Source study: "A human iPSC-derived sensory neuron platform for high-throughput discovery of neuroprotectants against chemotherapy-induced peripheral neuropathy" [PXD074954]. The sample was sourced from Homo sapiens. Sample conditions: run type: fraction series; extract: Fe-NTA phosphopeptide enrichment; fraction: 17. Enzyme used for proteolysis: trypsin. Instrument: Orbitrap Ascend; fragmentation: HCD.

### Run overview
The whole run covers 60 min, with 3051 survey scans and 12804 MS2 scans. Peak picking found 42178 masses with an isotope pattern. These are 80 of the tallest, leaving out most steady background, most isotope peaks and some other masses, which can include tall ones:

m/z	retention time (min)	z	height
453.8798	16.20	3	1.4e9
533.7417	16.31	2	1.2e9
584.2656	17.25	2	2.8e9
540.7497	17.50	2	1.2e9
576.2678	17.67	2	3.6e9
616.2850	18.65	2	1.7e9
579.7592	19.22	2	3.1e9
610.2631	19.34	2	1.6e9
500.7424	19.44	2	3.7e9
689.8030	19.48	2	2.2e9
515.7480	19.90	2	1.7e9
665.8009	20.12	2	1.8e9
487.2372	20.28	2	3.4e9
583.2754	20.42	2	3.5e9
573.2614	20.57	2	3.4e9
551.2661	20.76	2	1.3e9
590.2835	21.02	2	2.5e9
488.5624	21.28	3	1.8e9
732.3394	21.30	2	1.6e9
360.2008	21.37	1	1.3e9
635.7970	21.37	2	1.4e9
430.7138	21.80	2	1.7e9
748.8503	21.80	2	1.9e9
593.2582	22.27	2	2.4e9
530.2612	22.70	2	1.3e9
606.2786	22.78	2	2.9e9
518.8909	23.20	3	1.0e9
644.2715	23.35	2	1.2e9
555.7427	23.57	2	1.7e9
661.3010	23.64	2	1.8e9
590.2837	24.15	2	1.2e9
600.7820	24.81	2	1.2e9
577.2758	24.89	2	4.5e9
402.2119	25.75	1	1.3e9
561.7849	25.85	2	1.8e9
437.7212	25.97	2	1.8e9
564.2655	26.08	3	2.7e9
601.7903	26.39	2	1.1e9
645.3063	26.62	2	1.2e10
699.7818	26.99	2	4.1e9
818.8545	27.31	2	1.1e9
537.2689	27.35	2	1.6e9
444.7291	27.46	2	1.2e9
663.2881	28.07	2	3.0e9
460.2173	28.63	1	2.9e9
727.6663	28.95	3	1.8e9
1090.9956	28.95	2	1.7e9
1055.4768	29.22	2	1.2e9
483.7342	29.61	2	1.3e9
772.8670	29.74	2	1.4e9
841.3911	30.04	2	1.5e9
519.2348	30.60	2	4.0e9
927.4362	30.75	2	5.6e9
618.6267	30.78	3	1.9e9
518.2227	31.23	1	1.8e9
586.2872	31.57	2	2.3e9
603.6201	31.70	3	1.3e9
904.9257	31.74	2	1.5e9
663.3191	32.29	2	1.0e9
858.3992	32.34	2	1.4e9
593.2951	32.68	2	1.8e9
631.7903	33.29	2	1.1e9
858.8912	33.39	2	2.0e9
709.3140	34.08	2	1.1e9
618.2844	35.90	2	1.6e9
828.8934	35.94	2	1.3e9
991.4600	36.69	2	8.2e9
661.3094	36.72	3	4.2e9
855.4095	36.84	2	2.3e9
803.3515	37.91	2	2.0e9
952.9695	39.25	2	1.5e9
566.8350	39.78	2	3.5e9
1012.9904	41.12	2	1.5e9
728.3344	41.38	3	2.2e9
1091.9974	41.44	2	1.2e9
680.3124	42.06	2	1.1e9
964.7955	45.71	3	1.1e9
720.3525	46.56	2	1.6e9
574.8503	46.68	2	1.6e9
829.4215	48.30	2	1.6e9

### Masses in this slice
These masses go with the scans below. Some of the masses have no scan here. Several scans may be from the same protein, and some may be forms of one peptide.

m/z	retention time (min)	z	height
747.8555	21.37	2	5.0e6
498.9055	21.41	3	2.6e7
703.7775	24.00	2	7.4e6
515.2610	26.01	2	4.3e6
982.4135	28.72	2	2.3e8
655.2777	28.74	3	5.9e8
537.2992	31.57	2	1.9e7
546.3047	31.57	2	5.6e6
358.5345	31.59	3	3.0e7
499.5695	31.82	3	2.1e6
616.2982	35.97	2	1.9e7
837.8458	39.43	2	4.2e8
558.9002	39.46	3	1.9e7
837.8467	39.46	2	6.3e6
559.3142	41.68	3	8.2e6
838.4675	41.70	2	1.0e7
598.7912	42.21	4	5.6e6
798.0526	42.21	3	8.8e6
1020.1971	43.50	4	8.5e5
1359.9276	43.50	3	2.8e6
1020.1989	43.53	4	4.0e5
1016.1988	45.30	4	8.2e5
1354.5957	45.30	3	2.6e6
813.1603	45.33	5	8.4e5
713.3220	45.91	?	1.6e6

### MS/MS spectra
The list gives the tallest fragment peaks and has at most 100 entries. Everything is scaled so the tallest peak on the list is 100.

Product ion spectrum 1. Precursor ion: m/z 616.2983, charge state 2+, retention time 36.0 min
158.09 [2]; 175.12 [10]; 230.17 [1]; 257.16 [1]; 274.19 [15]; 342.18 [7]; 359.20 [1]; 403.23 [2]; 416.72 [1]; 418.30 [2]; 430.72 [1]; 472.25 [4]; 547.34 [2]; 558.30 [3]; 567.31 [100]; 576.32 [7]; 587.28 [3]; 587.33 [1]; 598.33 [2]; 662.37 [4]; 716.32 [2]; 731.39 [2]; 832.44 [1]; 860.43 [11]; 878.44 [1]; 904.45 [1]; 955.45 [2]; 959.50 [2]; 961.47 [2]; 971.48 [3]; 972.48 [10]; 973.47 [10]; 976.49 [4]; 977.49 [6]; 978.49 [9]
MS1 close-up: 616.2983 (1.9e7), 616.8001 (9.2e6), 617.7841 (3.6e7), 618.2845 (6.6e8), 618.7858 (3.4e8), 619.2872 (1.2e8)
Annotated peaks: 175.12 is y1 +R | 274.19 is y2 +V | 403.23 is y3 +E | 418.30 is b1 +[TMTpro]-L | 547.34 is b2 +E | 662.37 is b3 +D | 158.09 is y1-NH3 | 257.16 is y2-NH3 | 472.25 is y4-H3PO4 | 587.28 is y5-H3PO4 | 716.32 is y6-H3PO4 | 731.39 is b4-H3PO4 | 860.43 is b5-H3PO4 | 959.50 is b6-H3PO4 | 567.31 is parent-H3PO4(2+)
Possible peptides:
* [TMTpro]-LEDS[Phospho]EVR (prob. 99%)
Source protein: Cell cycle and apoptosis regulator protein 2 (CCAR2, Q8N163)

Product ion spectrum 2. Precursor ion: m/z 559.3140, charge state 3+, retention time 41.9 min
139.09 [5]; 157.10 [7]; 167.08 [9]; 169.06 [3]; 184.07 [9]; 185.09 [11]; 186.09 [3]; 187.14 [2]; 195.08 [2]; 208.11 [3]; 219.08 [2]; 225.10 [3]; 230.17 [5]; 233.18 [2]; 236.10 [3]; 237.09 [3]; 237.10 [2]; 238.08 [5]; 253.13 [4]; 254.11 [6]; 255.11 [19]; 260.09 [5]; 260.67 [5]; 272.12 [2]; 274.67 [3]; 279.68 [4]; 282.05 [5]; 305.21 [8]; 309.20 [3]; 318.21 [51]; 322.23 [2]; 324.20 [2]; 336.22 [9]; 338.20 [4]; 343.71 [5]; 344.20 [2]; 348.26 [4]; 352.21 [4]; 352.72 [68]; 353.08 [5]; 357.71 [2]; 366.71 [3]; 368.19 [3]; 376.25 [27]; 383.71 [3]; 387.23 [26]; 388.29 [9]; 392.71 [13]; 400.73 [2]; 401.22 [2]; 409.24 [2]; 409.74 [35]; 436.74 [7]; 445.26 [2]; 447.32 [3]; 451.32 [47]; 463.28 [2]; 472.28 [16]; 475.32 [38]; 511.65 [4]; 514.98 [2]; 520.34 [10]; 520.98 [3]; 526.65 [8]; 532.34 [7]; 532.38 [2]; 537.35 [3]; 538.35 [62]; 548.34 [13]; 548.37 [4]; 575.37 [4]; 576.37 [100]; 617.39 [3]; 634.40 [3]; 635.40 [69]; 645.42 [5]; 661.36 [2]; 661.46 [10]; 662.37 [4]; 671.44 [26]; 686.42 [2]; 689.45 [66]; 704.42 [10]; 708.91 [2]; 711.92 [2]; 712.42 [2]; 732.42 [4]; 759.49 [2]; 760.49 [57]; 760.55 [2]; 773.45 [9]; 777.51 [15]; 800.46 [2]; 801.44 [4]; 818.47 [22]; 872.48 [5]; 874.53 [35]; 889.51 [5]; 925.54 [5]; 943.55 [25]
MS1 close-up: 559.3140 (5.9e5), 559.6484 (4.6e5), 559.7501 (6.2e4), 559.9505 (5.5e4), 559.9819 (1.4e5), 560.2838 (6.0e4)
Annotated peaks: 451.32 is y1 +K[TMTpro] | 538.35 is y2 +S | 635.40 is y3 +P | 318.21 is y3(2+) | 376.25 is b1 +[TMTpro]-A | 475.32 is b2 +V | 576.37 is b3 +T | 689.45 is b4 +I | 760.49 is b5 +A | 874.53 is b6 +N | 520.34 is y2-H2O | 260.67 is y2-H2O(2+) | 617.39 is y3-H2O | 309.20 is y3-H2O(2+) | 704.42 is y4-H3PO4 | 352.72 is y4-H3PO4(2+) | 818.47 is y5-H3PO4 | 409.74 is y5-H3PO4(2+) | 889.51 is y6-H3PO4 | 445.26 is y6-H3PO4(2+) | 671.44 is b4-H2O | 943.55 is b7-H3PO4 | 348.26 is a1 | 447.32 is a2 | 548.37 is a3 | 661.46 is a4 | 526.65 is parent-H3PO4(3+) | 157.10 is internal PS-CO | 167.08 is internal PS-H2O | 185.09 is internal PS | 186.09 is internal AN | 282.05 is internal NS[Phospho] | 353.08 is internal ANS[Phospho] | 305.21 is tag ion
Possible peptides:
* [TMTpro]-AVTIANS[Phospho]PSK[TMTpro] (prob. 99%)
Source protein: Serum response factor-binding protein 1 (SRFBP1, Q8NEF9)

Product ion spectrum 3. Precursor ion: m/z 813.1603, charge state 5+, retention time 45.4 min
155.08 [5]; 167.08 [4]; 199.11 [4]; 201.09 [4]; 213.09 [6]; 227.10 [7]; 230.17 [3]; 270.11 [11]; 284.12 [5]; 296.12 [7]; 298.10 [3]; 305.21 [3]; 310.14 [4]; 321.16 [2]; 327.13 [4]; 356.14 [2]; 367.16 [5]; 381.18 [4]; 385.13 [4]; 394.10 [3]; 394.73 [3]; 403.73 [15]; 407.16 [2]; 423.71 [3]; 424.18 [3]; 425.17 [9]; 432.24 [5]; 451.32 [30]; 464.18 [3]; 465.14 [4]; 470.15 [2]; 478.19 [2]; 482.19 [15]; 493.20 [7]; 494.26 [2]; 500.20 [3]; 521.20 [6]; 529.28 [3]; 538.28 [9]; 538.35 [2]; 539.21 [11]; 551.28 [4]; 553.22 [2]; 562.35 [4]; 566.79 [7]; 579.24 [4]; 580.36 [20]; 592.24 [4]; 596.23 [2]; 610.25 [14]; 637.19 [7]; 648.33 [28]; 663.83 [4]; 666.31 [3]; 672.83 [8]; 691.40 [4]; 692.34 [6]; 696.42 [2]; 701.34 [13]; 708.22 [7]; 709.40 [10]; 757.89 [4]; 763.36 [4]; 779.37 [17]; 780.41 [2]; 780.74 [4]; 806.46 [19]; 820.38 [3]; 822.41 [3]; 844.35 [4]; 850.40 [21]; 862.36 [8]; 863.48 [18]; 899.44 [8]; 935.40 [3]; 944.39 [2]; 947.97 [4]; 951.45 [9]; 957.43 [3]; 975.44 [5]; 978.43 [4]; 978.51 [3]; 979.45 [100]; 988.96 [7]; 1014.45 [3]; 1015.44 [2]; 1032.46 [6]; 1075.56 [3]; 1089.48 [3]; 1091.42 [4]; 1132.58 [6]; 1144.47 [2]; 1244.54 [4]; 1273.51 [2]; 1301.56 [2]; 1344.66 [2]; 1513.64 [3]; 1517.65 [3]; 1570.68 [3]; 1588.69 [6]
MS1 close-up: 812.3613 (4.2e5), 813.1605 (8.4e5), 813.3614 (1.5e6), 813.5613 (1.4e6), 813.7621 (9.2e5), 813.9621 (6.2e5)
Annotated peaks: 451.32 is y1 +K[TMTpro] | 580.36 is y2 +E | 709.40 is y3 +E | 806.46 is y4 +P | 403.73 is y4(2+) | 863.48 is y5 +G | 432.24 is y5(2+) | 978.51 is y6 +D | 1075.56 is y7 +P | 538.28 is y7(2+) | 1132.58 is y8 +G | 566.79 is y8(2+) | 1344.66 is y10 +PD | 672.83 is y10(2+) | 701.34 is y11(2+) +G | 757.89 is y12(2+) +L | 822.41 is y13(2+) +E | 899.44 is y15(2+) +PG | 947.97 is y16(2+) +P | 648.33 is b5 | 779.37 is b6 +M | 850.40 is b7 +A | 979.45 is b8 +E | 562.35 is y2-H2O | 691.40 is y3-H2O | 394.73 is y4-H2O(2+) | 529.28 is y7-H2O(2+) | 663.83 is y10-H2O(2+) | 692.34 is y11-H2O(2+) | 1517.65 is b14-H3PO4 | 1588.69 is b15-H3PO4 | 951.45 is a8 | 155.08 is internal GP | 199.11 is internal EP-CO | 201.09 is internal AE | 213.09 is internal PD | 227.10 is internal EP | 270.11 is internal DGP | 284.12 is internal DAP | 310.14 is internal PPD | 327.13 is internal GPDG | 356.14 is internal PEE | 367.16 is internal DGPP | 381.18 is internal DAPP | 385.13 is internal PDDG | 394.10 is internal EPS[Phospho] | 425.17 is internal PPDD | 465.14 is internal AEPS[Phospho] | 482.19 is internal PPDDG | 494.26 is internal PPGEL | 539.21 is internal PDGPDG | 551.28 is internal PPGELG | 579.24 is internal PPDDGP | 637.19 is internal PS[Phospho]EAGD | 305.21 is tag ion
Possible peptides:
* [TMTpro]-GGGGDMAEPS[Phospho]EAGDAPPDDGPPGELGPDGPDGPEEK[TMTpro] (prob. 99%)
Source protein: U1 small nuclear ribonucleoprotein 70 kDa (SNRNP70, P08621)

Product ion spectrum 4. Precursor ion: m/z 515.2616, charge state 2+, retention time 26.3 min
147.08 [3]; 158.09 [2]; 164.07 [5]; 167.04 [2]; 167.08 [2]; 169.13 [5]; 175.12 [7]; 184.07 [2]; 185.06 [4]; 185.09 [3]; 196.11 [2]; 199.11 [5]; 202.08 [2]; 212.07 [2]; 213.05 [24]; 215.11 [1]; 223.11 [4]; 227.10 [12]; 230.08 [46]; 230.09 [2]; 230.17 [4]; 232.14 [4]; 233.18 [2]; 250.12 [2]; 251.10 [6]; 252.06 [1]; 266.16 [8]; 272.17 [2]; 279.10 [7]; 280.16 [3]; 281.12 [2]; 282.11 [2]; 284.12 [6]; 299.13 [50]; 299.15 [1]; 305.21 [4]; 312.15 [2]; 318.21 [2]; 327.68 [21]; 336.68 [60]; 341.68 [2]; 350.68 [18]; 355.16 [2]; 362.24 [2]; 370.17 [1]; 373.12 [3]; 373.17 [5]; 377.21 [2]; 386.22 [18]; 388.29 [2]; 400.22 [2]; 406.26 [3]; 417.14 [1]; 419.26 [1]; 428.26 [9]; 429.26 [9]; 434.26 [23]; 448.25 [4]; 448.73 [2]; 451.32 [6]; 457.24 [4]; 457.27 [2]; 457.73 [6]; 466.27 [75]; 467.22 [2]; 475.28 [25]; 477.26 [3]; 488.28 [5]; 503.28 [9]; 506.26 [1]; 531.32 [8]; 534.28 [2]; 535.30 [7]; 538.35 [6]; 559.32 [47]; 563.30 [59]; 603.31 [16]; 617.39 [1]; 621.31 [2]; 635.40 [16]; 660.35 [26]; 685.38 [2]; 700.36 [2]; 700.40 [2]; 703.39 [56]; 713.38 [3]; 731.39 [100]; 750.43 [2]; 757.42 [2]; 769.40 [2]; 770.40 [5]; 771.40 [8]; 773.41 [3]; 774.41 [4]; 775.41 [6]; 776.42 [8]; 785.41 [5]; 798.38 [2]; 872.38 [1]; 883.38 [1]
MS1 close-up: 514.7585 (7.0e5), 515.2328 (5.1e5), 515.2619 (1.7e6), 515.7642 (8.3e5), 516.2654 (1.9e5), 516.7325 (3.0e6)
Annotated peaks: 202.08 is y2 +S[Dehydrated]N | 299.13 is y3 +P | 370.17 is y4 +A | 467.22 is y5 +P | 434.26 is b1 +[TMTpro]-E | 563.30 is b2 +E | 660.35 is b3 +P | 731.39 is b4 +A | 184.07 is y2-H2O | 185.06 is y2-NH3 | 281.12 is y3-H2O | 282.11 is y3-NH3 | 713.38 is b4-H2O | 406.26 is a1 | 535.30 is a2 | 703.39 is a4 | 506.26 is parent-H2O(2+) | 305.21 is tag ion
Possible peptides:
* [TMTpro]-EEPAPS[Dehydrated]N (prob. 85%)
Source protein: Cell cycle and apoptosis regulator protein 2 (CCAR2, Q8N163)

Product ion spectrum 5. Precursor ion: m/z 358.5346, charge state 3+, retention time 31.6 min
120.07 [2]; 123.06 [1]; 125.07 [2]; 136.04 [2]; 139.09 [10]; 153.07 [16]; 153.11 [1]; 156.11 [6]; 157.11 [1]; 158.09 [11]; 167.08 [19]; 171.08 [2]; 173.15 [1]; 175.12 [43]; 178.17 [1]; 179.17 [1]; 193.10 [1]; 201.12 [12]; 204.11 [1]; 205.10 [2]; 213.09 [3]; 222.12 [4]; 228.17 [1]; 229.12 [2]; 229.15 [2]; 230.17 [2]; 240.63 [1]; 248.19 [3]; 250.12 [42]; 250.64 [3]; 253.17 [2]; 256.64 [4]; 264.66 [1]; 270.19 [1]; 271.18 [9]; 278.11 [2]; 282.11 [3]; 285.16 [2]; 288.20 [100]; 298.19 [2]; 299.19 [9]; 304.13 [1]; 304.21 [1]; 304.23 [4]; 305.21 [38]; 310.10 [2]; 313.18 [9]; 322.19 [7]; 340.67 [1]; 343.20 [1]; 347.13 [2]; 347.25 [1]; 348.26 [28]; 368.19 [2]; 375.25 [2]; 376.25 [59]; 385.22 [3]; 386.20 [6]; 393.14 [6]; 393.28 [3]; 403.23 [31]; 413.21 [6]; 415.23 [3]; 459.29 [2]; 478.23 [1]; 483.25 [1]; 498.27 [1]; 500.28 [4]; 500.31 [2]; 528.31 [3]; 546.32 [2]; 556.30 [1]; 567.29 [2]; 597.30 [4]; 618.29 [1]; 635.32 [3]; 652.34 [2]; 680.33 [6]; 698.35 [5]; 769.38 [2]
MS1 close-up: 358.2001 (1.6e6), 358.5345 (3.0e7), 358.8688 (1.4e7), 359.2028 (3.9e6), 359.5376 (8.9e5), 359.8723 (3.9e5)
Annotated peaks: 175.12 is y1 +R | 288.20 is y2 +L | 403.23 is y3 +D | 500.28 is y4 +P | 250.64 is y4(2+) | 285.16 is y5(2+) +S[Dehydrated] | 698.35 is y6 +E | 376.25 is b1 +[TMTpro]-A | 157.11 is y1-H2O | 158.09 is y1-NH3 | 270.19 is y2-H2O | 271.18 is y2-NH3 | 385.22 is y3-H2O | 386.20 is y3-NH3 | 483.25 is y4-NH3 | 680.33 is y6-H2O | 340.67 is y6-H2O(2+) | 556.30 is b3-H2O | 348.26 is a1 | 546.32 is a3 | 139.09 is internal S[Dehydrated]P-CO | 167.08 is internal S[Dehydrated]P | 201.12 is internal DL-CO | 213.09 is internal PD | 229.12 is internal DL | 282.11 is internal S[Dehydrated]PD | 305.21 is tag ion
Possible peptides:
* [TMTpro]-AES[Dehydrated]PDLR (prob. 90%)
Source protein: Pre-mRNA 3'-end-processing factor FIP1 (FIP1L1, Q6UN15)

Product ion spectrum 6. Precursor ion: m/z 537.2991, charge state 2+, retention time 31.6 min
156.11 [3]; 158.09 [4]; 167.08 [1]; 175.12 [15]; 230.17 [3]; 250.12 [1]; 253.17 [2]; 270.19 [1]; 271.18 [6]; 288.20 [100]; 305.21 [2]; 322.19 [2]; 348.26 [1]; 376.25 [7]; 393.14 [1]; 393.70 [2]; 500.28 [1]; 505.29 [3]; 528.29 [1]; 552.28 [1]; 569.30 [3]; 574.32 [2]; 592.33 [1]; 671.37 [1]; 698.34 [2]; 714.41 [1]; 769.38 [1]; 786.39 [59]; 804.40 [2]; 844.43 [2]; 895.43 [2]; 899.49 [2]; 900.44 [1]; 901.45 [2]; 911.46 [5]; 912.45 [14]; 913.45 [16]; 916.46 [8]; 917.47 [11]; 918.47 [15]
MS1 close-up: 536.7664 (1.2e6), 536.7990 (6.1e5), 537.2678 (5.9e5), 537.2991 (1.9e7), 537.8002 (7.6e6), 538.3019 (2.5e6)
The same neutral mass as scan 5, in a different charge state and at about the same time. Recurring here: that scan's b1, y1, y2, y4 and y6.
Annotated peaks: 175.12 is y1 +R | 288.20 is y2 +L | 500.28 is y4 +PD | 569.30 is y5 +S[Dehydrated] | 698.34 is y6 +E | 376.25 is b1 +[TMTpro]-A | 505.29 is b2 +E | 574.32 is b3 +S[Dehydrated] | 671.37 is b4 +P | 786.39 is b5 +D | 158.09 is y1-NH3 | 270.19 is y2-H2O | 271.18 is y2-NH3 | 552.28 is y5-NH3 | 348.26 is a1 | 528.29 is parent-H2O(2+) | 167.08 is internal S[Dehydrated]P | 305.21 is tag ion
Possible peptides:
* [TMTpro]-AES[Dehydrated]PDLR (prob. 85%)
Source protein: Pre-mRNA 3'-end-processing factor FIP1 (FIP1L1, Q6UN15)

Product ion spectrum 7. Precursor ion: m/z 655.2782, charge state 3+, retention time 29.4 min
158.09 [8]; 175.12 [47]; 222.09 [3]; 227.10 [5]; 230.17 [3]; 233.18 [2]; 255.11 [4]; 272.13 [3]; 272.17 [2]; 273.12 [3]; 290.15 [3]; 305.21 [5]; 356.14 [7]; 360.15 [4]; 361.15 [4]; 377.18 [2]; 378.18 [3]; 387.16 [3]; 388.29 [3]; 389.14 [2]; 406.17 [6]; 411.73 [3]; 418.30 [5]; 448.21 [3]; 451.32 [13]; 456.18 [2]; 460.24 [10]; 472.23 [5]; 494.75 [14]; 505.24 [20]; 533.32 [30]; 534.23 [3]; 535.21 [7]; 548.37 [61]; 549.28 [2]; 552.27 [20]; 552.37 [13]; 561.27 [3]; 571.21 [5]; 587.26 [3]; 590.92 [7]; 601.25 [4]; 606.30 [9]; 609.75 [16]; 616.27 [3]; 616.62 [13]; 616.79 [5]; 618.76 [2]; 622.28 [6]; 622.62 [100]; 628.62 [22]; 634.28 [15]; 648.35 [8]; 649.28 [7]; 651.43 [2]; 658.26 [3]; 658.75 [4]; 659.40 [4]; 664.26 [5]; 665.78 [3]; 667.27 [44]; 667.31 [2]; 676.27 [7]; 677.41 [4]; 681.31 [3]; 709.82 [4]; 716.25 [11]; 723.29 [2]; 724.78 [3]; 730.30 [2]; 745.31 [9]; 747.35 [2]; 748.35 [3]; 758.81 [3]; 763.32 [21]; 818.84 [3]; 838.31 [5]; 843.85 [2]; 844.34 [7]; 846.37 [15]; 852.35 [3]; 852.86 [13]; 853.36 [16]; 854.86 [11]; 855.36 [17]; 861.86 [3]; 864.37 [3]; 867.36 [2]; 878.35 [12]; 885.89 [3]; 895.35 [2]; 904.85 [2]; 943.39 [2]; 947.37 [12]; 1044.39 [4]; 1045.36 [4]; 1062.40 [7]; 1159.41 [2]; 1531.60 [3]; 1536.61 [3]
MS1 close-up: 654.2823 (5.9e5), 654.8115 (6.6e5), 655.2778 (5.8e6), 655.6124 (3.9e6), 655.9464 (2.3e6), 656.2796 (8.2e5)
Annotated peaks: 175.12 is y1 +R | 290.15 is y2 +D | 377.18 is y3 +S | 448.21 is y4 +A | 505.24 is y5 +G | 634.28 is y6 +E | 763.32 is y7 +E | 878.35 is y8 +D | 716.25 is y12(2+) | 418.30 is b1 +[TMTpro]-I | 533.32 is b2 +D | 648.35 is b3 +D | 460.24 is b5(2+) +RD | 601.25 is b7(2+) +S[Phospho]D | 665.78 is b8(2+) +E | 730.30 is b9(2+) +E | 758.81 is b10(2+) +G | 895.35 is b13(2+) +ASD | 158.09 is y1-NH3 | 272.13 is y2-H2O | 273.12 is y2-NH3 | 360.15 is y3-NH3 | 616.27 is y6-H2O | 745.31 is y7-H2O | 947.37 is y9-H3PO4 | 1062.40 is y10-H3PO4 | 609.75 is y11-H3PO4(2+) | 667.27 is y12-H3PO4(2+) | 724.78 is y13-H3PO4(2+) | 494.75 is b6-H3PO4(2+) | 552.27 is b7-H3PO4(2+) | 616.79 is b8-H3PO4(2+) | 681.31 is b9-H3PO4(2+) | 709.82 is b10-H3PO4(2+) | 846.37 is b13-H3PO4(2+) | 622.62 is parent-H3PO4(3+) | 649.28 is parent-H2O(3+) | 387.16 is internal DDR | 305.21 is tag ion
Possible peptides:
* [TMTpro]-IDDRDS[Phospho]DEEGASDR (prob. 99%)
Source protein: ATP-dependent RNA helicase DDX54 (DDX54, Q8TDD1)

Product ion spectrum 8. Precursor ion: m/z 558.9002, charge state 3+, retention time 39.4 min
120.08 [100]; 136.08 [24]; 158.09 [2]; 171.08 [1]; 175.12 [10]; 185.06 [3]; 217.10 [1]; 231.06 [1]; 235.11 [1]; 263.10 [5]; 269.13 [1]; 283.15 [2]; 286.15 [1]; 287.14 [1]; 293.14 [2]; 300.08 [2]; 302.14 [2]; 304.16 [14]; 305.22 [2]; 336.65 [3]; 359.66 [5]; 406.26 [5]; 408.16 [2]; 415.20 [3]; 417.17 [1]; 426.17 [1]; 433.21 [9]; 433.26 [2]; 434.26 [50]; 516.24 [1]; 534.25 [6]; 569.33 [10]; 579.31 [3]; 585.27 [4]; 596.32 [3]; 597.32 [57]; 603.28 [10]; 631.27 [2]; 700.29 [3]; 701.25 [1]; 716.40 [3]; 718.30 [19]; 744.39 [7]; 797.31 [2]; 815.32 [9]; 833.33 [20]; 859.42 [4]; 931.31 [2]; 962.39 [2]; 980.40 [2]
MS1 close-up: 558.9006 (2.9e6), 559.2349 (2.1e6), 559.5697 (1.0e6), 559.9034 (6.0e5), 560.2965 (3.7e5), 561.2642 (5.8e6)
Annotated peaks: 175.12 is y1 +R | 304.16 is y2 +E | 433.21 is y3 +E | 534.25 is y4 +T | 701.25 is y5 +S[Phospho] | 931.31 is y7 +DD | 434.26 is b1 +[TMTpro]-E | 597.32 is b2 +Y | 744.39 is b3 +F | 859.42 is b4 +D | 158.09 is y1-NH3 | 286.15 is y2-H2O | 287.14 is y2-NH3 | 415.20 is y3-H2O | 516.24 is y4-H2O | 603.28 is y5-H3PO4 | 302.14 is y5-H3PO4(2+) | 718.30 is y6-H3PO4 | 359.66 is y6-H3PO4(2+) | 833.33 is y7-H3PO4 | 417.17 is y7-H3PO4(2+) | 980.40 is y8-H3PO4 | 579.31 is b2-H2O | 406.26 is a1 | 569.33 is a2 | 716.40 is a3 | 231.06 is internal DD | 235.11 is internal FD-CO | 263.10 is internal FD | 426.17 is internal YFD | 120.08 is imm F | 136.08 is imm Y | 305.22 is tag ion
Possible peptides:
* [TMTpro]-EYFDDS[Phospho]TEER (prob. 98%)
Source protein: Serum response factor-binding protein 1 (SRFBP1, Q8NEF9)

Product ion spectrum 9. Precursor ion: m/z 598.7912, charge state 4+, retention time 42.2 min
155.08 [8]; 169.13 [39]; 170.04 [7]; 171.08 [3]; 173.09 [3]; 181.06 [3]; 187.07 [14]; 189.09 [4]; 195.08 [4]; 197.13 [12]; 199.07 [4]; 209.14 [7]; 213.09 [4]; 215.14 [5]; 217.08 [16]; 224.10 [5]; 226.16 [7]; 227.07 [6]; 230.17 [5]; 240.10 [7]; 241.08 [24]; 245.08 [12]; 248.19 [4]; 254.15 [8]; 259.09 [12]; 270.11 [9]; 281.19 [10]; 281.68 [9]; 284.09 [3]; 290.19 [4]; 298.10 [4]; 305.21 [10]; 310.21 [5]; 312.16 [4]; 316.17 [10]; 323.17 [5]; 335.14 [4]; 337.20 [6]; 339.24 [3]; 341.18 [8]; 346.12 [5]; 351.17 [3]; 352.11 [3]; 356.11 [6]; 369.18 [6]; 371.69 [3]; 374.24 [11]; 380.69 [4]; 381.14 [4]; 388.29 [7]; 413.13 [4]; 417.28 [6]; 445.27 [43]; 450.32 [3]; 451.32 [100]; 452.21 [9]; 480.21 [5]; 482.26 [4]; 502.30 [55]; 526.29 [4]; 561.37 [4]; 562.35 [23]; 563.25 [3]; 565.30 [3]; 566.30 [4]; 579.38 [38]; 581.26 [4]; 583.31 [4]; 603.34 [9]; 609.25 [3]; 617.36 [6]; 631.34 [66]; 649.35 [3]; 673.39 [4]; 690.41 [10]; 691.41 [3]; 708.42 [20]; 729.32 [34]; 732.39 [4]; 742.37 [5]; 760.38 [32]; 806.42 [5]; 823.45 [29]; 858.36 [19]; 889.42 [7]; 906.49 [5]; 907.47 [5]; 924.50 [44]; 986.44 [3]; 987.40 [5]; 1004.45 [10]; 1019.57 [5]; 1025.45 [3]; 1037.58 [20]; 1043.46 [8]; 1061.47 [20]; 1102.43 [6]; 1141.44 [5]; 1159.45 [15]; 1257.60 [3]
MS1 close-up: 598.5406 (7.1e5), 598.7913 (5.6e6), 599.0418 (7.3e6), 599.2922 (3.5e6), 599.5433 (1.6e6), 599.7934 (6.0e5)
Annotated peaks: 451.32 is y1 +K[TMTpro] | 579.38 is y2 +Q | 290.19 is y2(2+) | 708.42 is y3 +E | 823.45 is y4 +D | 924.50 is y5 +T | 1037.58 is y6 +L | 617.36 is y8(2+) +PV | 729.32 is b4 | 858.36 is b5 +E | 987.40 is b6 +E | 1102.43 is b7 +D | 1159.45 is b8 +G | 561.37 is y2-H2O | 562.35 is y2-NH3 | 281.68 is y2-NH3(2+) | 690.41 is y3-H2O | 806.42 is y4-NH3 | 906.49 is y5-H2O | 907.47 is y5-NH3 | 1019.57 is y6-H2O | 445.27 is b2-H3PO4 | 502.30 is b3-H3PO4 | 631.34 is b4-H3PO4 | 760.38 is b5-H3PO4 | 889.42 is b6-H3PO4 | 1004.45 is b7-H3PO4 | 1061.47 is b8-H3PO4 | 1141.44 is b8-H2O | 1257.60 is b10-H3PO4 | 155.08 is internal GP | 169.13 is internal PV-CO | 187.07 is internal GE | 189.09 is internal TD-CO | 197.13 is internal PV | 199.07 is internal TD-H2O | 215.14 is internal LT | 217.08 is internal TD | 227.07 is internal ED-H2O | 241.08 is internal EE-H2O | 245.08 is internal ED | 254.15 is internal GPV | 259.09 is internal EE | 270.11 is internal DGP | 310.21 is internal PVL | 346.12 is internal TDE | 369.18 is internal DGPV | 526.29 is internal PVLTD | 305.21 is tag ion
Possible peptides:
* [TMTpro]-S[Phospho]AGEEEDGPVLTDEQK[TMTpro] (prob. 99%)
Source protein: ADP-ribosylation factor-like protein 6-interacting protein 4 (ARL6IP4, Q66PJ3)

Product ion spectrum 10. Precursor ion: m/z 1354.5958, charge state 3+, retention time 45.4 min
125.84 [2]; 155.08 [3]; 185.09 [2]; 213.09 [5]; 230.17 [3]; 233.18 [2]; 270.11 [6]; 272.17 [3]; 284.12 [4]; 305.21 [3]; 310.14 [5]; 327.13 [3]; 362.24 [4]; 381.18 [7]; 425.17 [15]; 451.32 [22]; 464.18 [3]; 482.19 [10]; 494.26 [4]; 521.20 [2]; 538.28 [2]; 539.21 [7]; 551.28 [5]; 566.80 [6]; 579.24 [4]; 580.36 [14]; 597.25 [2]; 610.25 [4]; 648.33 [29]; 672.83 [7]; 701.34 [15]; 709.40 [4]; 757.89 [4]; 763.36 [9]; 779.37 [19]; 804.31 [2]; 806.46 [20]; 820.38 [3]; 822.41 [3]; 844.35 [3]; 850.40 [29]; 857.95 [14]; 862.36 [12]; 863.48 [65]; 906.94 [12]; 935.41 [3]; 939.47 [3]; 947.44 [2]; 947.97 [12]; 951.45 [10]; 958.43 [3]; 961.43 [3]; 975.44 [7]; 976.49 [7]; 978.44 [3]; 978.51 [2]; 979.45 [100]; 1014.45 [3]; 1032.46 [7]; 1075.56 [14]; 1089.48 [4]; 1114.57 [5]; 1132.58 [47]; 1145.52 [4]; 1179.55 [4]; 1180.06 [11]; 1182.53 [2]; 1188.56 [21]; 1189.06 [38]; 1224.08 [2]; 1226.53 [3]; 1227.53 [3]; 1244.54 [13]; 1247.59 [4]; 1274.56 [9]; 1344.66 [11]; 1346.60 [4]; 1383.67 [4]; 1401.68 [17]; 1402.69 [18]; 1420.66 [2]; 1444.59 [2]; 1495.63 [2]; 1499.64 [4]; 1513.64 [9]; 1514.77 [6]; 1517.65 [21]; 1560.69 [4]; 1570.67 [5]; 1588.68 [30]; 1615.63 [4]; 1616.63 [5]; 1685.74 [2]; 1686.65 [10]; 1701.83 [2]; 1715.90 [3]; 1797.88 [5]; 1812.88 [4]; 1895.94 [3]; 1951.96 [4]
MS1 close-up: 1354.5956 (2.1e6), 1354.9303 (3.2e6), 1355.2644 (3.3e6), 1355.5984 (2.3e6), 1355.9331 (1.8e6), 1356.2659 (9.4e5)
Same neutral mass as scan 3, in a different charge state and at about the same time. Shared peaks include scan 3's y8, y8(2+), y10, y10(2+), y11(2+), y12(2+), y13(2+) and y16(2+).
Annotated peaks: 451.32 is y1 +K[TMTpro] | 580.36 is y2 +E | 709.40 is y3 +E | 806.46 is y4 +P | 863.48 is y5 +G | 978.51 is y6 +D | 1075.56 is y7 +P | 538.28 is y7(2+) | 1132.58 is y8 +G | 566.80 is y8(2+) | 1344.66 is y10 +PD | 672.83 is y10(2+) | 1401.68 is y11 +G | 701.34 is y11(2+) | 1514.77 is y12 +L | 757.89 is y12(2+) | 822.41 is y13(2+) +E | 1797.88 is y15 +PG | 947.97 is y16(2+) +P | 1951.96 is y17 +G | 976.49 is y17(2+) | 1188.56 is y21(2+) | 1224.08 is y22(2+) +A | 362.24 is b1 +[TMTpro]-G | 648.33 is b5 | 779.37 is b6 +M | 850.40 is b7 +A | 979.45 is b8 +E | 1615.63 is b14 | 1686.65 is b15 +A | 1114.57 is y8-H2O | 1383.67 is y11-H2O | 939.47 is y16-NH3(2+) | 1179.55 is y21-H2O(2+) | 1180.06 is y21-NH3(2+) | 961.43 is b8-H2O | 1145.52 is b10-H3PO4 | 1274.56 is b11-H3PO4 | 1517.65 is b14-H3PO4 | 1588.68 is b15-H3PO4 | 1685.74 is b16-H3PO4 | 951.45 is a8 | 155.08 is internal GP | 185.09 is internal PD-CO | 213.09 is internal PD | 270.11 is internal DGP | 284.12 is internal DAP | 310.14 is internal PPD | 327.13 is internal GPDG | 381.18 is internal DAPP | 425.17 is internal PPDD | 482.19 is internal PPDDG | 494.26 is internal PPGEL | 539.21 is internal PDGPDG | 551.28 is internal PPGELG | 579.24 is internal PPDDGP | 305.21 is tag ion | 1189.06 is y21(2+) iso1 | 1402.69 is y11 iso1 | 1616.63 is b14 iso1
Possible peptides:
* [TMTpro]-GGGGDMAEPS[Phospho]EAGDAPPDDGPPGELGPDGPDGPEEK[TMTpro] (prob. 99%)
Source protein: U1 small nuclear ribonucleoprotein 70 kDa (SNRNP70, P08621)

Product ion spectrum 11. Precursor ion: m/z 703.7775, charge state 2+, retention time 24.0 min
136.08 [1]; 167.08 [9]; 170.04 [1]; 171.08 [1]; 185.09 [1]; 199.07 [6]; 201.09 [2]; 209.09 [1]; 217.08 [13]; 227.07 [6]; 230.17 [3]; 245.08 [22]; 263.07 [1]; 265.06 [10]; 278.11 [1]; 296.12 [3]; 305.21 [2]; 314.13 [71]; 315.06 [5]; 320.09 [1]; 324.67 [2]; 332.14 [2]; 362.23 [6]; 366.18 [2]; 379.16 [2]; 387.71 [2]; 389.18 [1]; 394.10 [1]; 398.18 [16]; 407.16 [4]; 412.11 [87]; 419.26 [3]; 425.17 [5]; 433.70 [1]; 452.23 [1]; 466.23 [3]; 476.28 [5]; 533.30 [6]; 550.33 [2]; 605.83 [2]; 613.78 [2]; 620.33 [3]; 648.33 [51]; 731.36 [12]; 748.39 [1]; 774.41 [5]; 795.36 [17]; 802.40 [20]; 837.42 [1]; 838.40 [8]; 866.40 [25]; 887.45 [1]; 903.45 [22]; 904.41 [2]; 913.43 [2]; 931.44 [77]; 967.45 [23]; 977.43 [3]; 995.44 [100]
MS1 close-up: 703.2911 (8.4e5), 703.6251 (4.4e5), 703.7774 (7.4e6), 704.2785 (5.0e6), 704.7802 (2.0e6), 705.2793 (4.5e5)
Annotated peaks: 315.06 is y2 +S[Phospho]E | 412.11 is y3 +P | 362.23 is b1 +[TMTpro]-G | 419.26 is b2 +G | 476.28 is b3 +G | 533.30 is b4 +G | 648.33 is b5 +D | 795.36 is b6 +M[Oxidation] | 866.40 is b7 +A | 995.44 is b8 +E | 217.08 is y2-H3PO4 | 314.13 is y3-H3PO4 | 394.10 is y3-H2O | 731.36 is b6-CH4SO | 802.40 is b7-CH4SO | 931.44 is b8-CH4SO | 977.43 is b8-H2O | 620.33 is a5 | 838.40 is a7 | 967.45 is a8 | 201.09 is internal AE | 263.07 is internal DM[Oxidation] | 265.06 is internal PS[Phospho] | 320.09 is internal GDM[Oxidation] | 305.21 is tag ion
Possible peptides:
* [TMTpro]-GGGGDM[Oxidation]AEPS[Phospho]E (prob. 99%)
Source protein: U1 small nuclear ribonucleoprotein 70 kDa (SNRNP70, P08621)

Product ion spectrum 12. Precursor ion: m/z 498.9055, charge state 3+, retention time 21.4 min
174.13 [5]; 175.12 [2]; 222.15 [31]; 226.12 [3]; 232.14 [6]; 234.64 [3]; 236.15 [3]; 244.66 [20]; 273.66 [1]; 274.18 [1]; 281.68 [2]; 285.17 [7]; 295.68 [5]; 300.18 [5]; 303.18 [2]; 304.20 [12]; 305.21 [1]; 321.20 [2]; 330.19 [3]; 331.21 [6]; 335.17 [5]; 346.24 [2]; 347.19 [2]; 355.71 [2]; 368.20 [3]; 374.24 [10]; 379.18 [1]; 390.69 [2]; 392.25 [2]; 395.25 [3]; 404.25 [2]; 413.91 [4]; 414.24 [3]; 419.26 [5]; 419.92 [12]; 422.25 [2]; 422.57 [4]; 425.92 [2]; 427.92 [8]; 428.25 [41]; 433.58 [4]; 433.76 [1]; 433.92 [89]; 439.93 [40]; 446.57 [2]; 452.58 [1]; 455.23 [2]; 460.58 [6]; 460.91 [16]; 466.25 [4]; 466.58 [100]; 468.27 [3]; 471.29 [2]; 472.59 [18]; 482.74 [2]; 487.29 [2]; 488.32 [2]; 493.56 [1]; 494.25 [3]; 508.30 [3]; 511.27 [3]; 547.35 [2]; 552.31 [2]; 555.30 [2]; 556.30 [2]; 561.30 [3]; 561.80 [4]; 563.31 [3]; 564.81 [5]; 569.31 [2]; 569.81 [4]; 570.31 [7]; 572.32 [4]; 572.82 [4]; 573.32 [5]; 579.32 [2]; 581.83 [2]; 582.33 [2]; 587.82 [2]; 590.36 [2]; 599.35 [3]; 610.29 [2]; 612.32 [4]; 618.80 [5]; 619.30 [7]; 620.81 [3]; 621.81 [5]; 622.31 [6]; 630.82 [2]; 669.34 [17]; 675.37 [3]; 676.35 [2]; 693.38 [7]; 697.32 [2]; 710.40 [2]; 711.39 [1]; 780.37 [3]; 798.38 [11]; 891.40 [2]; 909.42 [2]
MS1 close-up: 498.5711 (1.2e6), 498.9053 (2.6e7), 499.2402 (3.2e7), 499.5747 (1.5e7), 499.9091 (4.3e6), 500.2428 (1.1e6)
Annotated peaks: 175.12 is y1 +R | 232.14 is y2 +G | 331.21 is y3 +V | 468.27 is y4 +H | 234.64 is y4(2+) | 555.30 is y5 +S | 612.32 is y6 +G | 669.34 is y7 +G | 335.17 is y7(2+) | 798.38 is y8 +E | 697.32 is b3 +[TMTpro]-S[Phospho]PQ | 780.37 is y8-H2O | 390.69 is y8-H2O(2+) | 909.42 is y9-NH3 | 471.29 is b2-H3PO4 | 599.35 is b3-H3PO4 | 466.25 is parent-H3PO4(3+) | 305.21 is tag ion
Possible peptides:
* [TMTpro]-S[Phospho]PQEGGSHVGR (prob. 90%)
Source protein: Protein FAM110B (FAM110B, Q8TC76)

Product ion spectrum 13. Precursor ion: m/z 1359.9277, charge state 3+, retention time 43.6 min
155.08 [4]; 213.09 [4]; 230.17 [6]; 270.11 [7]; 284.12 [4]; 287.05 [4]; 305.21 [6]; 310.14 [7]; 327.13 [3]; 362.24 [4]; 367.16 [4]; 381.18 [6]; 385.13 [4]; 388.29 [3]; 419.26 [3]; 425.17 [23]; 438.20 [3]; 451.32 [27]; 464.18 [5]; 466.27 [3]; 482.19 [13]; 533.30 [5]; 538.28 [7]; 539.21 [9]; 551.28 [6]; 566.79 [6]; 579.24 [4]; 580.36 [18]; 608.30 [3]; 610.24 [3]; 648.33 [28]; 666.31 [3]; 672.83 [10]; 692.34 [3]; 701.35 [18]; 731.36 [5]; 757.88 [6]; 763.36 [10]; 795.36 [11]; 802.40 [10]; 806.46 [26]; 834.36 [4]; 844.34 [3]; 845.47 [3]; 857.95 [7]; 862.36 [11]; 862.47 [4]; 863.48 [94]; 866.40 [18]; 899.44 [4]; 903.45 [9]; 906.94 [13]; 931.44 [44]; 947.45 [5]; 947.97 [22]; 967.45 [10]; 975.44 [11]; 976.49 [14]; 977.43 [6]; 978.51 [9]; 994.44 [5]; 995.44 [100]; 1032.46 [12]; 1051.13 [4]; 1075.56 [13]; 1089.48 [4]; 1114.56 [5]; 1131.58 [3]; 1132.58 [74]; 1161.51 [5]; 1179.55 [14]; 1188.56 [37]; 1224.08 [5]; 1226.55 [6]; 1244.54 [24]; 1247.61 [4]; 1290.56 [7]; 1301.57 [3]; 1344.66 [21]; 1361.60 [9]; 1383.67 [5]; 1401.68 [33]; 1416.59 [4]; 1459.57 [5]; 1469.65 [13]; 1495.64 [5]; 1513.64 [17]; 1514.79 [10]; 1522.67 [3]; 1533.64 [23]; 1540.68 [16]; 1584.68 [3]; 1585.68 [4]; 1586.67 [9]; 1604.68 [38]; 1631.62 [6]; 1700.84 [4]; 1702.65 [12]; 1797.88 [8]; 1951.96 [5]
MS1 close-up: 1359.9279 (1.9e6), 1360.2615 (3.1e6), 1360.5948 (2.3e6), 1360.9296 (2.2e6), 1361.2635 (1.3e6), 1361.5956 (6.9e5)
Against scan 10, the neutral mass is about 16.00 Da heavier. The peaks in common include scan 10's y11(2+), y12(2+), y15, y16(2+), y17, y17(2+), y21(2+) and y22(2+). Moved by the same mass: scan 10's b6 to 795.36, b7 to 866.40, b8 to 995.44, b14 to 1631.62, b15 to 1702.65.
Annotated peaks: 451.32 is y1 +K[TMTpro] | 580.36 is y2 +E | 806.46 is y4 +PE | 863.48 is y5 +G | 978.51 is y6 +D | 1075.56 is y7 +P | 538.28 is y7(2+) | 1132.58 is y8 +G | 566.79 is y8(2+) | 1247.61 is y9 +D | 1344.66 is y10 +P | 672.83 is y10(2+) | 1401.68 is y11 +G | 701.35 is y11(2+) | 757.88 is y12(2+) +L | 1700.84 is y14 +GE | 1797.88 is y15 +P | 899.44 is y15(2+) | 947.97 is y16(2+) +P | 1951.96 is y17 +G | 976.49 is y17(2+) | 1188.56 is y21(2+) | 1224.08 is y22(2+) +A | 362.24 is b1 +[TMTpro]-G | 419.26 is b2 +G | 533.30 is b4 +GG | 648.33 is b5 +D | 795.36 is b6 +M[Oxidation] | 866.40 is b7 +A | 995.44 is b8 +E | 1459.57 is b12 | 1631.62 is b14 +GD | 1702.65 is b15 +A | 845.47 is y5-H2O | 1114.56 is y8-H2O | 1383.67 is y11-H2O | 692.34 is y11-H2O(2+) | 1179.55 is y21-H2O(2+) | 731.36 is b6-CH4SO | 802.40 is b7-CH4SO | 931.44 is b8-CH4SO | 977.43 is b8-H2O | 1161.51 is b10-H3PO4 | 1290.56 is b11-H3PO4 | 1361.60 is b12-H3PO4 | 1533.64 is b14-H3PO4 | 1604.68 is b15-H3PO4 | 967.45 is a8 | 155.08 is internal GP | 213.09 is internal PD | 270.11 is internal DGP | 284.12 is internal DAP | 310.14 is internal PPD | 327.13 is internal GPDG | 367.16 is internal DGPP | 381.18 is internal DAPP | 385.13 is internal PDDG | 425.17 is internal PPDD | 482.19 is internal PPDDG | 539.21 is internal PDGPDG | 551.28 is internal PPGELG | 579.24 is internal PPDDGP | 305.21 is tag ion
Possible peptides:
* [TMTpro]-GGGGDM[Oxidation]AEPS[Phospho]EAGDAPPDDGPPGELGPDGPDGPEEK[TMTpro] (prob. 99%)
Source protein: U1 small nuclear ribonucleoprotein 70 kDa (SNRNP70, P08621)

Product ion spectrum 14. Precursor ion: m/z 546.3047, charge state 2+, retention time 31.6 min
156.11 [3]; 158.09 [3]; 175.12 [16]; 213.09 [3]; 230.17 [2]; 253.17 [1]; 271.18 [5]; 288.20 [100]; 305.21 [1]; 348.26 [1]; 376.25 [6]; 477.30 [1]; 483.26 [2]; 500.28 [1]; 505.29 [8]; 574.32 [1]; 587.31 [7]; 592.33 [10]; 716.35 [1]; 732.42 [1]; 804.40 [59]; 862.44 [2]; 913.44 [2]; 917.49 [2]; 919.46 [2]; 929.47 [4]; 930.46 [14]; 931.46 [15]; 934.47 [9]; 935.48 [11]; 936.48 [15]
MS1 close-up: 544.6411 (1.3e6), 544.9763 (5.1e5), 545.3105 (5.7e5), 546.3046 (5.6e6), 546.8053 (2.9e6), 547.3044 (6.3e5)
Compared with scan 6, this peptide measures about 18.01 Da heavier. Shared peaks include scan 6's b1, b2, y1, y2 and y4. Moved by the same mass: that scan's b3 to 592.33, b5 to 804.40, y5 to 587.31, y6 to 716.35.
Annotated peaks: 175.12 is y1 +R | 288.20 is y2 +L | 500.28 is y4 +PD | 587.31 is y5 +S | 716.35 is y6 +E | 376.25 is b1 +[TMTpro]-A | 505.29 is b2 +E | 592.33 is b3 +S | 804.40 is b5 +PD | 917.49 is b6 +L | 158.09 is y1-NH3 | 271.18 is y2-NH3 | 483.26 is y4-NH3 | 574.32 is b3-H2O | 348.26 is a1 | 477.30 is a2 | 213.09 is internal PD | 305.21 is tag ion
Possible peptides:
* [TMTpro]-AESPDLR (prob. 99%)
Source protein: Pre-mRNA 3'-end-processing factor FIP1 (FIP1L1, Q6UN15)

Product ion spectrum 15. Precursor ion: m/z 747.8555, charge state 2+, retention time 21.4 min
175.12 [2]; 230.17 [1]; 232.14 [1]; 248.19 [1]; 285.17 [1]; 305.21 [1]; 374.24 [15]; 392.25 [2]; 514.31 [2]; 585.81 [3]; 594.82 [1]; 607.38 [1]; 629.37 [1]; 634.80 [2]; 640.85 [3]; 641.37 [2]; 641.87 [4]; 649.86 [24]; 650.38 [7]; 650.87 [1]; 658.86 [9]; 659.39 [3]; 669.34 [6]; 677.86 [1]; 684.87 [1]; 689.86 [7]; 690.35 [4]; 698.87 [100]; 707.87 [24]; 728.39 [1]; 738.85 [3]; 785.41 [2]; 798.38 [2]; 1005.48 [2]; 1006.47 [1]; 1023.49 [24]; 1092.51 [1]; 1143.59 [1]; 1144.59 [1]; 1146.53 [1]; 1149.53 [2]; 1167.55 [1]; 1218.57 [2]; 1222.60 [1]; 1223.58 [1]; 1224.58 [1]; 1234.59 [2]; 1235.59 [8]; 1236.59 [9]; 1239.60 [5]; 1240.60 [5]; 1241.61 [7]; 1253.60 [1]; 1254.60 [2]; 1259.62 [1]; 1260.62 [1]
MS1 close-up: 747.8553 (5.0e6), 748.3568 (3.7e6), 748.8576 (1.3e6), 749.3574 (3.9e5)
The same neutral mass as scan 12, in a different charge state and at about the same time. Recurring here: that scan's y1, y2, y7 and y8.
Annotated peaks: 175.12 is y1 +R | 232.14 is y2 +G | 669.34 is y7 | 798.38 is y8 +E | 1023.49 is y10 +PQ | 1005.48 is y10-H2O | 1006.47 is y10-NH3 | 728.39 is b4-H3PO4 | 785.41 is b5-H3PO4 | 698.87 is parent-H3PO4(2+) | 738.85 is parent-H2O(2+) | 305.21 is tag ion
Possible peptides:
* [TMTpro]-S[Phospho]PQEGGSHVGR (prob. 99%)
Source protein: Protein FAM110B (FAM110B, Q8TC76)

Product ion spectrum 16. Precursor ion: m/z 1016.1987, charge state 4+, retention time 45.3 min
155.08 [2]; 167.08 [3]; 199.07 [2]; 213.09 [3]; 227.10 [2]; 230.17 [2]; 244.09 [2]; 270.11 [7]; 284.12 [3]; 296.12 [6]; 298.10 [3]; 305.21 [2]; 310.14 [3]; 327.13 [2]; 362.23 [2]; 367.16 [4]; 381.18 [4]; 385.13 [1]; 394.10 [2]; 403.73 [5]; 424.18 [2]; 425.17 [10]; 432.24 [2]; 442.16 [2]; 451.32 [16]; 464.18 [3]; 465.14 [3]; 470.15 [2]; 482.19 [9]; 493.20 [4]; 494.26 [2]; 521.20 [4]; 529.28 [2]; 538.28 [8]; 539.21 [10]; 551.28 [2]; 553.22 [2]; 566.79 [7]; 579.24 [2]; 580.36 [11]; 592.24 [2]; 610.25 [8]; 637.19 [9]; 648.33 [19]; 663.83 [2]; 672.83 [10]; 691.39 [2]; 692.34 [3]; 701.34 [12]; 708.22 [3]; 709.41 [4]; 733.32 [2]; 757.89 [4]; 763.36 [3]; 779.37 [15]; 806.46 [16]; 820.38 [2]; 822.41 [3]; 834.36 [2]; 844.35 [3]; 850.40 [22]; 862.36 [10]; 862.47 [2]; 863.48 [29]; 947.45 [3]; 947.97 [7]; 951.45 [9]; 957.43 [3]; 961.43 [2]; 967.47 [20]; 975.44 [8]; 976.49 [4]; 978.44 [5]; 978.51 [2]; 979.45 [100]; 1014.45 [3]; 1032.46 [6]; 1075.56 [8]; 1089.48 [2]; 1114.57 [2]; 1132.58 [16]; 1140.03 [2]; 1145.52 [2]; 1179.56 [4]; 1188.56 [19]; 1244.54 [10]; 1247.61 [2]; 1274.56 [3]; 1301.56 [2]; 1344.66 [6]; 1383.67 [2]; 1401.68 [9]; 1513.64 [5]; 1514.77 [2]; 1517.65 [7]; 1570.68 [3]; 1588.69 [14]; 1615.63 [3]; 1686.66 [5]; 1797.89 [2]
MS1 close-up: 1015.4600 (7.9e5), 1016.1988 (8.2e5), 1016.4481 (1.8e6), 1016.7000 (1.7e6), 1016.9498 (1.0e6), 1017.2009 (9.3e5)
The same neutral mass as scan 10, at another charge and at about the same time. Shared peaks include scan 10's y11(2+), y12, y12(2+), y13(2+), y15, y16(2+), y17(2+) and y21(2+).
Annotated peaks: 451.32 is y1 +K[TMTpro] | 580.36 is y2 +E | 709.41 is y3 +E | 806.46 is y4 +P | 403.73 is y4(2+) | 863.48 is y5 +G | 432.24 is y5(2+) | 978.51 is y6 +D | 1075.56 is y7 +P | 538.28 is y7(2+) | 1132.58 is y8 +G | 566.79 is y8(2+) | 1247.61 is y9 +D | 1344.66 is y10 +P | 672.83 is y10(2+) | 1401.68 is y11 +G | 701.34 is y11(2+) | 1514.77 is y12 +L | 757.89 is y12(2+) | 822.41 is y13(2+) +E | 1797.89 is y15 +PG | 947.97 is y16(2+) +P | 976.49 is y17(2+) +G | 1140.03 is y20(2+) +PDD | 1188.56 is y21(2+) +P | 362.23 is b1 +[TMTpro]-G | 648.33 is b5 | 779.37 is b6 +M | 850.40 is b7 +A | 979.45 is b8 +E | 1615.63 is b14 | 1686.66 is b15 +A | 691.39 is y3-H2O | 529.28 is y7-H2O(2+) | 1114.57 is y8-H2O | 663.83 is y10-H2O(2+) | 1383.67 is y11-H2O | 692.34 is y11-H2O(2+) | 967.47 is y17-H2O(2+) | 1179.56 is y21-H2O(2+) | 961.43 is b8-H2O | 1145.52 is b10-H3PO4 | 1274.56 is b11-H3PO4 | 1517.65 is b14-H3PO4 | 1588.69 is b15-H3PO4 | 951.45 is a8 | 155.08 is internal GP | 213.09 is internal PD | 227.10 is internal EP | 244.09 is internal AGD | 270.11 is internal DGP | 284.12 is internal DAP | 310.14 is internal PPD | 327.13 is internal GPDG | 367.16 is internal DGPP | 381.18 is internal DAPP | 385.13 is internal PDDG | 394.10 is internal EPS[Phospho] | 425.17 is internal PPDD | 465.14 is internal AEPS[Phospho] | 482.19 is internal PPDDG | 494.26 is internal PPGEL | 539.21 is internal PDGPDG | 551.28 is internal PPGELG | 579.24 is internal PPDDGP | 637.19 is internal PS[Phospho]EAGD | 305.21 is tag ion
Possible peptides:
* [TMTpro]-GGGGDMAEPS[Phospho]EAGDAPPDDGPPGELGPDGPDGPEEK[TMTpro] (prob. 99%)
Source protein: U1 small nuclear ribonucleoprotein 70 kDa (SNRNP70, P08621)

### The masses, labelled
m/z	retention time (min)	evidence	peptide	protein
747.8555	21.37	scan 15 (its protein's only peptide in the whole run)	[TMTpro]-S[Phospho]PQEGGSHVGR	FAM110B (rests on one peptide)
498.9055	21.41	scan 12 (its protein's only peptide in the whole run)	[TMTpro]-S[Phospho]PQEGGSHVGR	FAM110B (rests on one peptide)
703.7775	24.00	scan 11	[TMTpro]-GGGGDM[Oxidation]AEPS[Phospho]E	SNRNP70
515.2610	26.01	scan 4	[TMTpro]-EEPAPS[Dehydrated]N	CCAR2
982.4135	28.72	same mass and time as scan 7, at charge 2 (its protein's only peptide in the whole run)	[TMTpro]-IDDRDS[Phospho]DEEGASDR	DDX54 (rests on one peptide)
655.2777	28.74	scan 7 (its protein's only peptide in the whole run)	[TMTpro]-IDDRDS[Phospho]DEEGASDR	DDX54 (rests on one peptide)
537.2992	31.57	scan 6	[TMTpro]-AES[Dehydrated]PDLR	FIP1L1
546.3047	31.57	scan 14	[TMTpro]-AESPDLR	FIP1L1
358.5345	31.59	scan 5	[TMTpro]-AES[Dehydrated]PDLR	FIP1L1
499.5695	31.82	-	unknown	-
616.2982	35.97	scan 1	[TMTpro]-LEDS[Phospho]EVR	CCAR2
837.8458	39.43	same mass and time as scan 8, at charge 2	[TMTpro]-EYFDDS[Phospho]TEER	SRFBP1
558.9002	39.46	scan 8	[TMTpro]-EYFDDS[Phospho]TEER	SRFBP1
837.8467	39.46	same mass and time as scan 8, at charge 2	[TMTpro]-EYFDDS[Phospho]TEER	SRFBP1
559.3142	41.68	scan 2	[TMTpro]-AVTIANS[Phospho]PSK[TMTpro]	SRFBP1
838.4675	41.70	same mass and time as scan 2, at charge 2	[TMTpro]-AVTIANS[Phospho]PSK[TMTpro]	SRFBP1
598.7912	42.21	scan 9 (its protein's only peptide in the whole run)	[TMTpro]-S[Phospho]AGEEEDGPVLTDEQK[TMTpro]	ARL6IP4 (rests on one peptide)
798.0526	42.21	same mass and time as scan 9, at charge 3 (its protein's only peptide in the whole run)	[TMTpro]-S[Phospho]AGEEEDGPVLTDEQK[TMTpro]	ARL6IP4 (rests on one peptide)
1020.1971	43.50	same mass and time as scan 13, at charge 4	[TMTpro]-GGGGDM[Oxidation]AEPS[Phospho]EAGDAPPDDGPPGELGPDGPDGPEEK[TMTpro]	SNRNP70
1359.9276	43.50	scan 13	[TMTpro]-GGGGDM[Oxidation]AEPS[Phospho]EAGDAPPDDGPPGELGPDGPDGPEEK[TMTpro]	SNRNP70
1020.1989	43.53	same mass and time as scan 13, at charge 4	[TMTpro]-GGGGDM[Oxidation]AEPS[Phospho]EAGDAPPDDGPPGELGPDGPDGPEEK[TMTpro]	SNRNP70
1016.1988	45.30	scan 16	[TMTpro]-GGGGDMAEPS[Phospho]EAGDAPPDDGPPGELGPDGPDGPEEK[TMTpro]	SNRNP70
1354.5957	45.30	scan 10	[TMTpro]-GGGGDMAEPS[Phospho]EAGDAPPDDGPPGELGPDGPDGPEEK[TMTpro]	SNRNP70
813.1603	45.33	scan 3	[TMTpro]-GGGGDMAEPS[Phospho]EAGDAPPDDGPPGELGPDGPDGPEEK[TMTpro]	SNRNP70
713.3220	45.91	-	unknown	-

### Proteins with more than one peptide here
- Scans 1 and 4: 2 peptides of Cell cycle and apoptosis regulator protein 2 (CCAR2, Q8N163). These scans cover residues 668-674 and 917-923 of its 923 residues.
- Scans 2 and 8: 2 peptides of Serum response factor-binding protein 1 (SRFBP1, Q8NEF9). These scans cover residues 197-206 and 259-268 of its 429 residues.
- Scans 3, 10, 11, 13 and 16: 2 peptides of U1 small nuclear ribonucleoprotein 70 kDa (SNRNP70, P08621). These scans cover residues 311-346 of its 437 residues.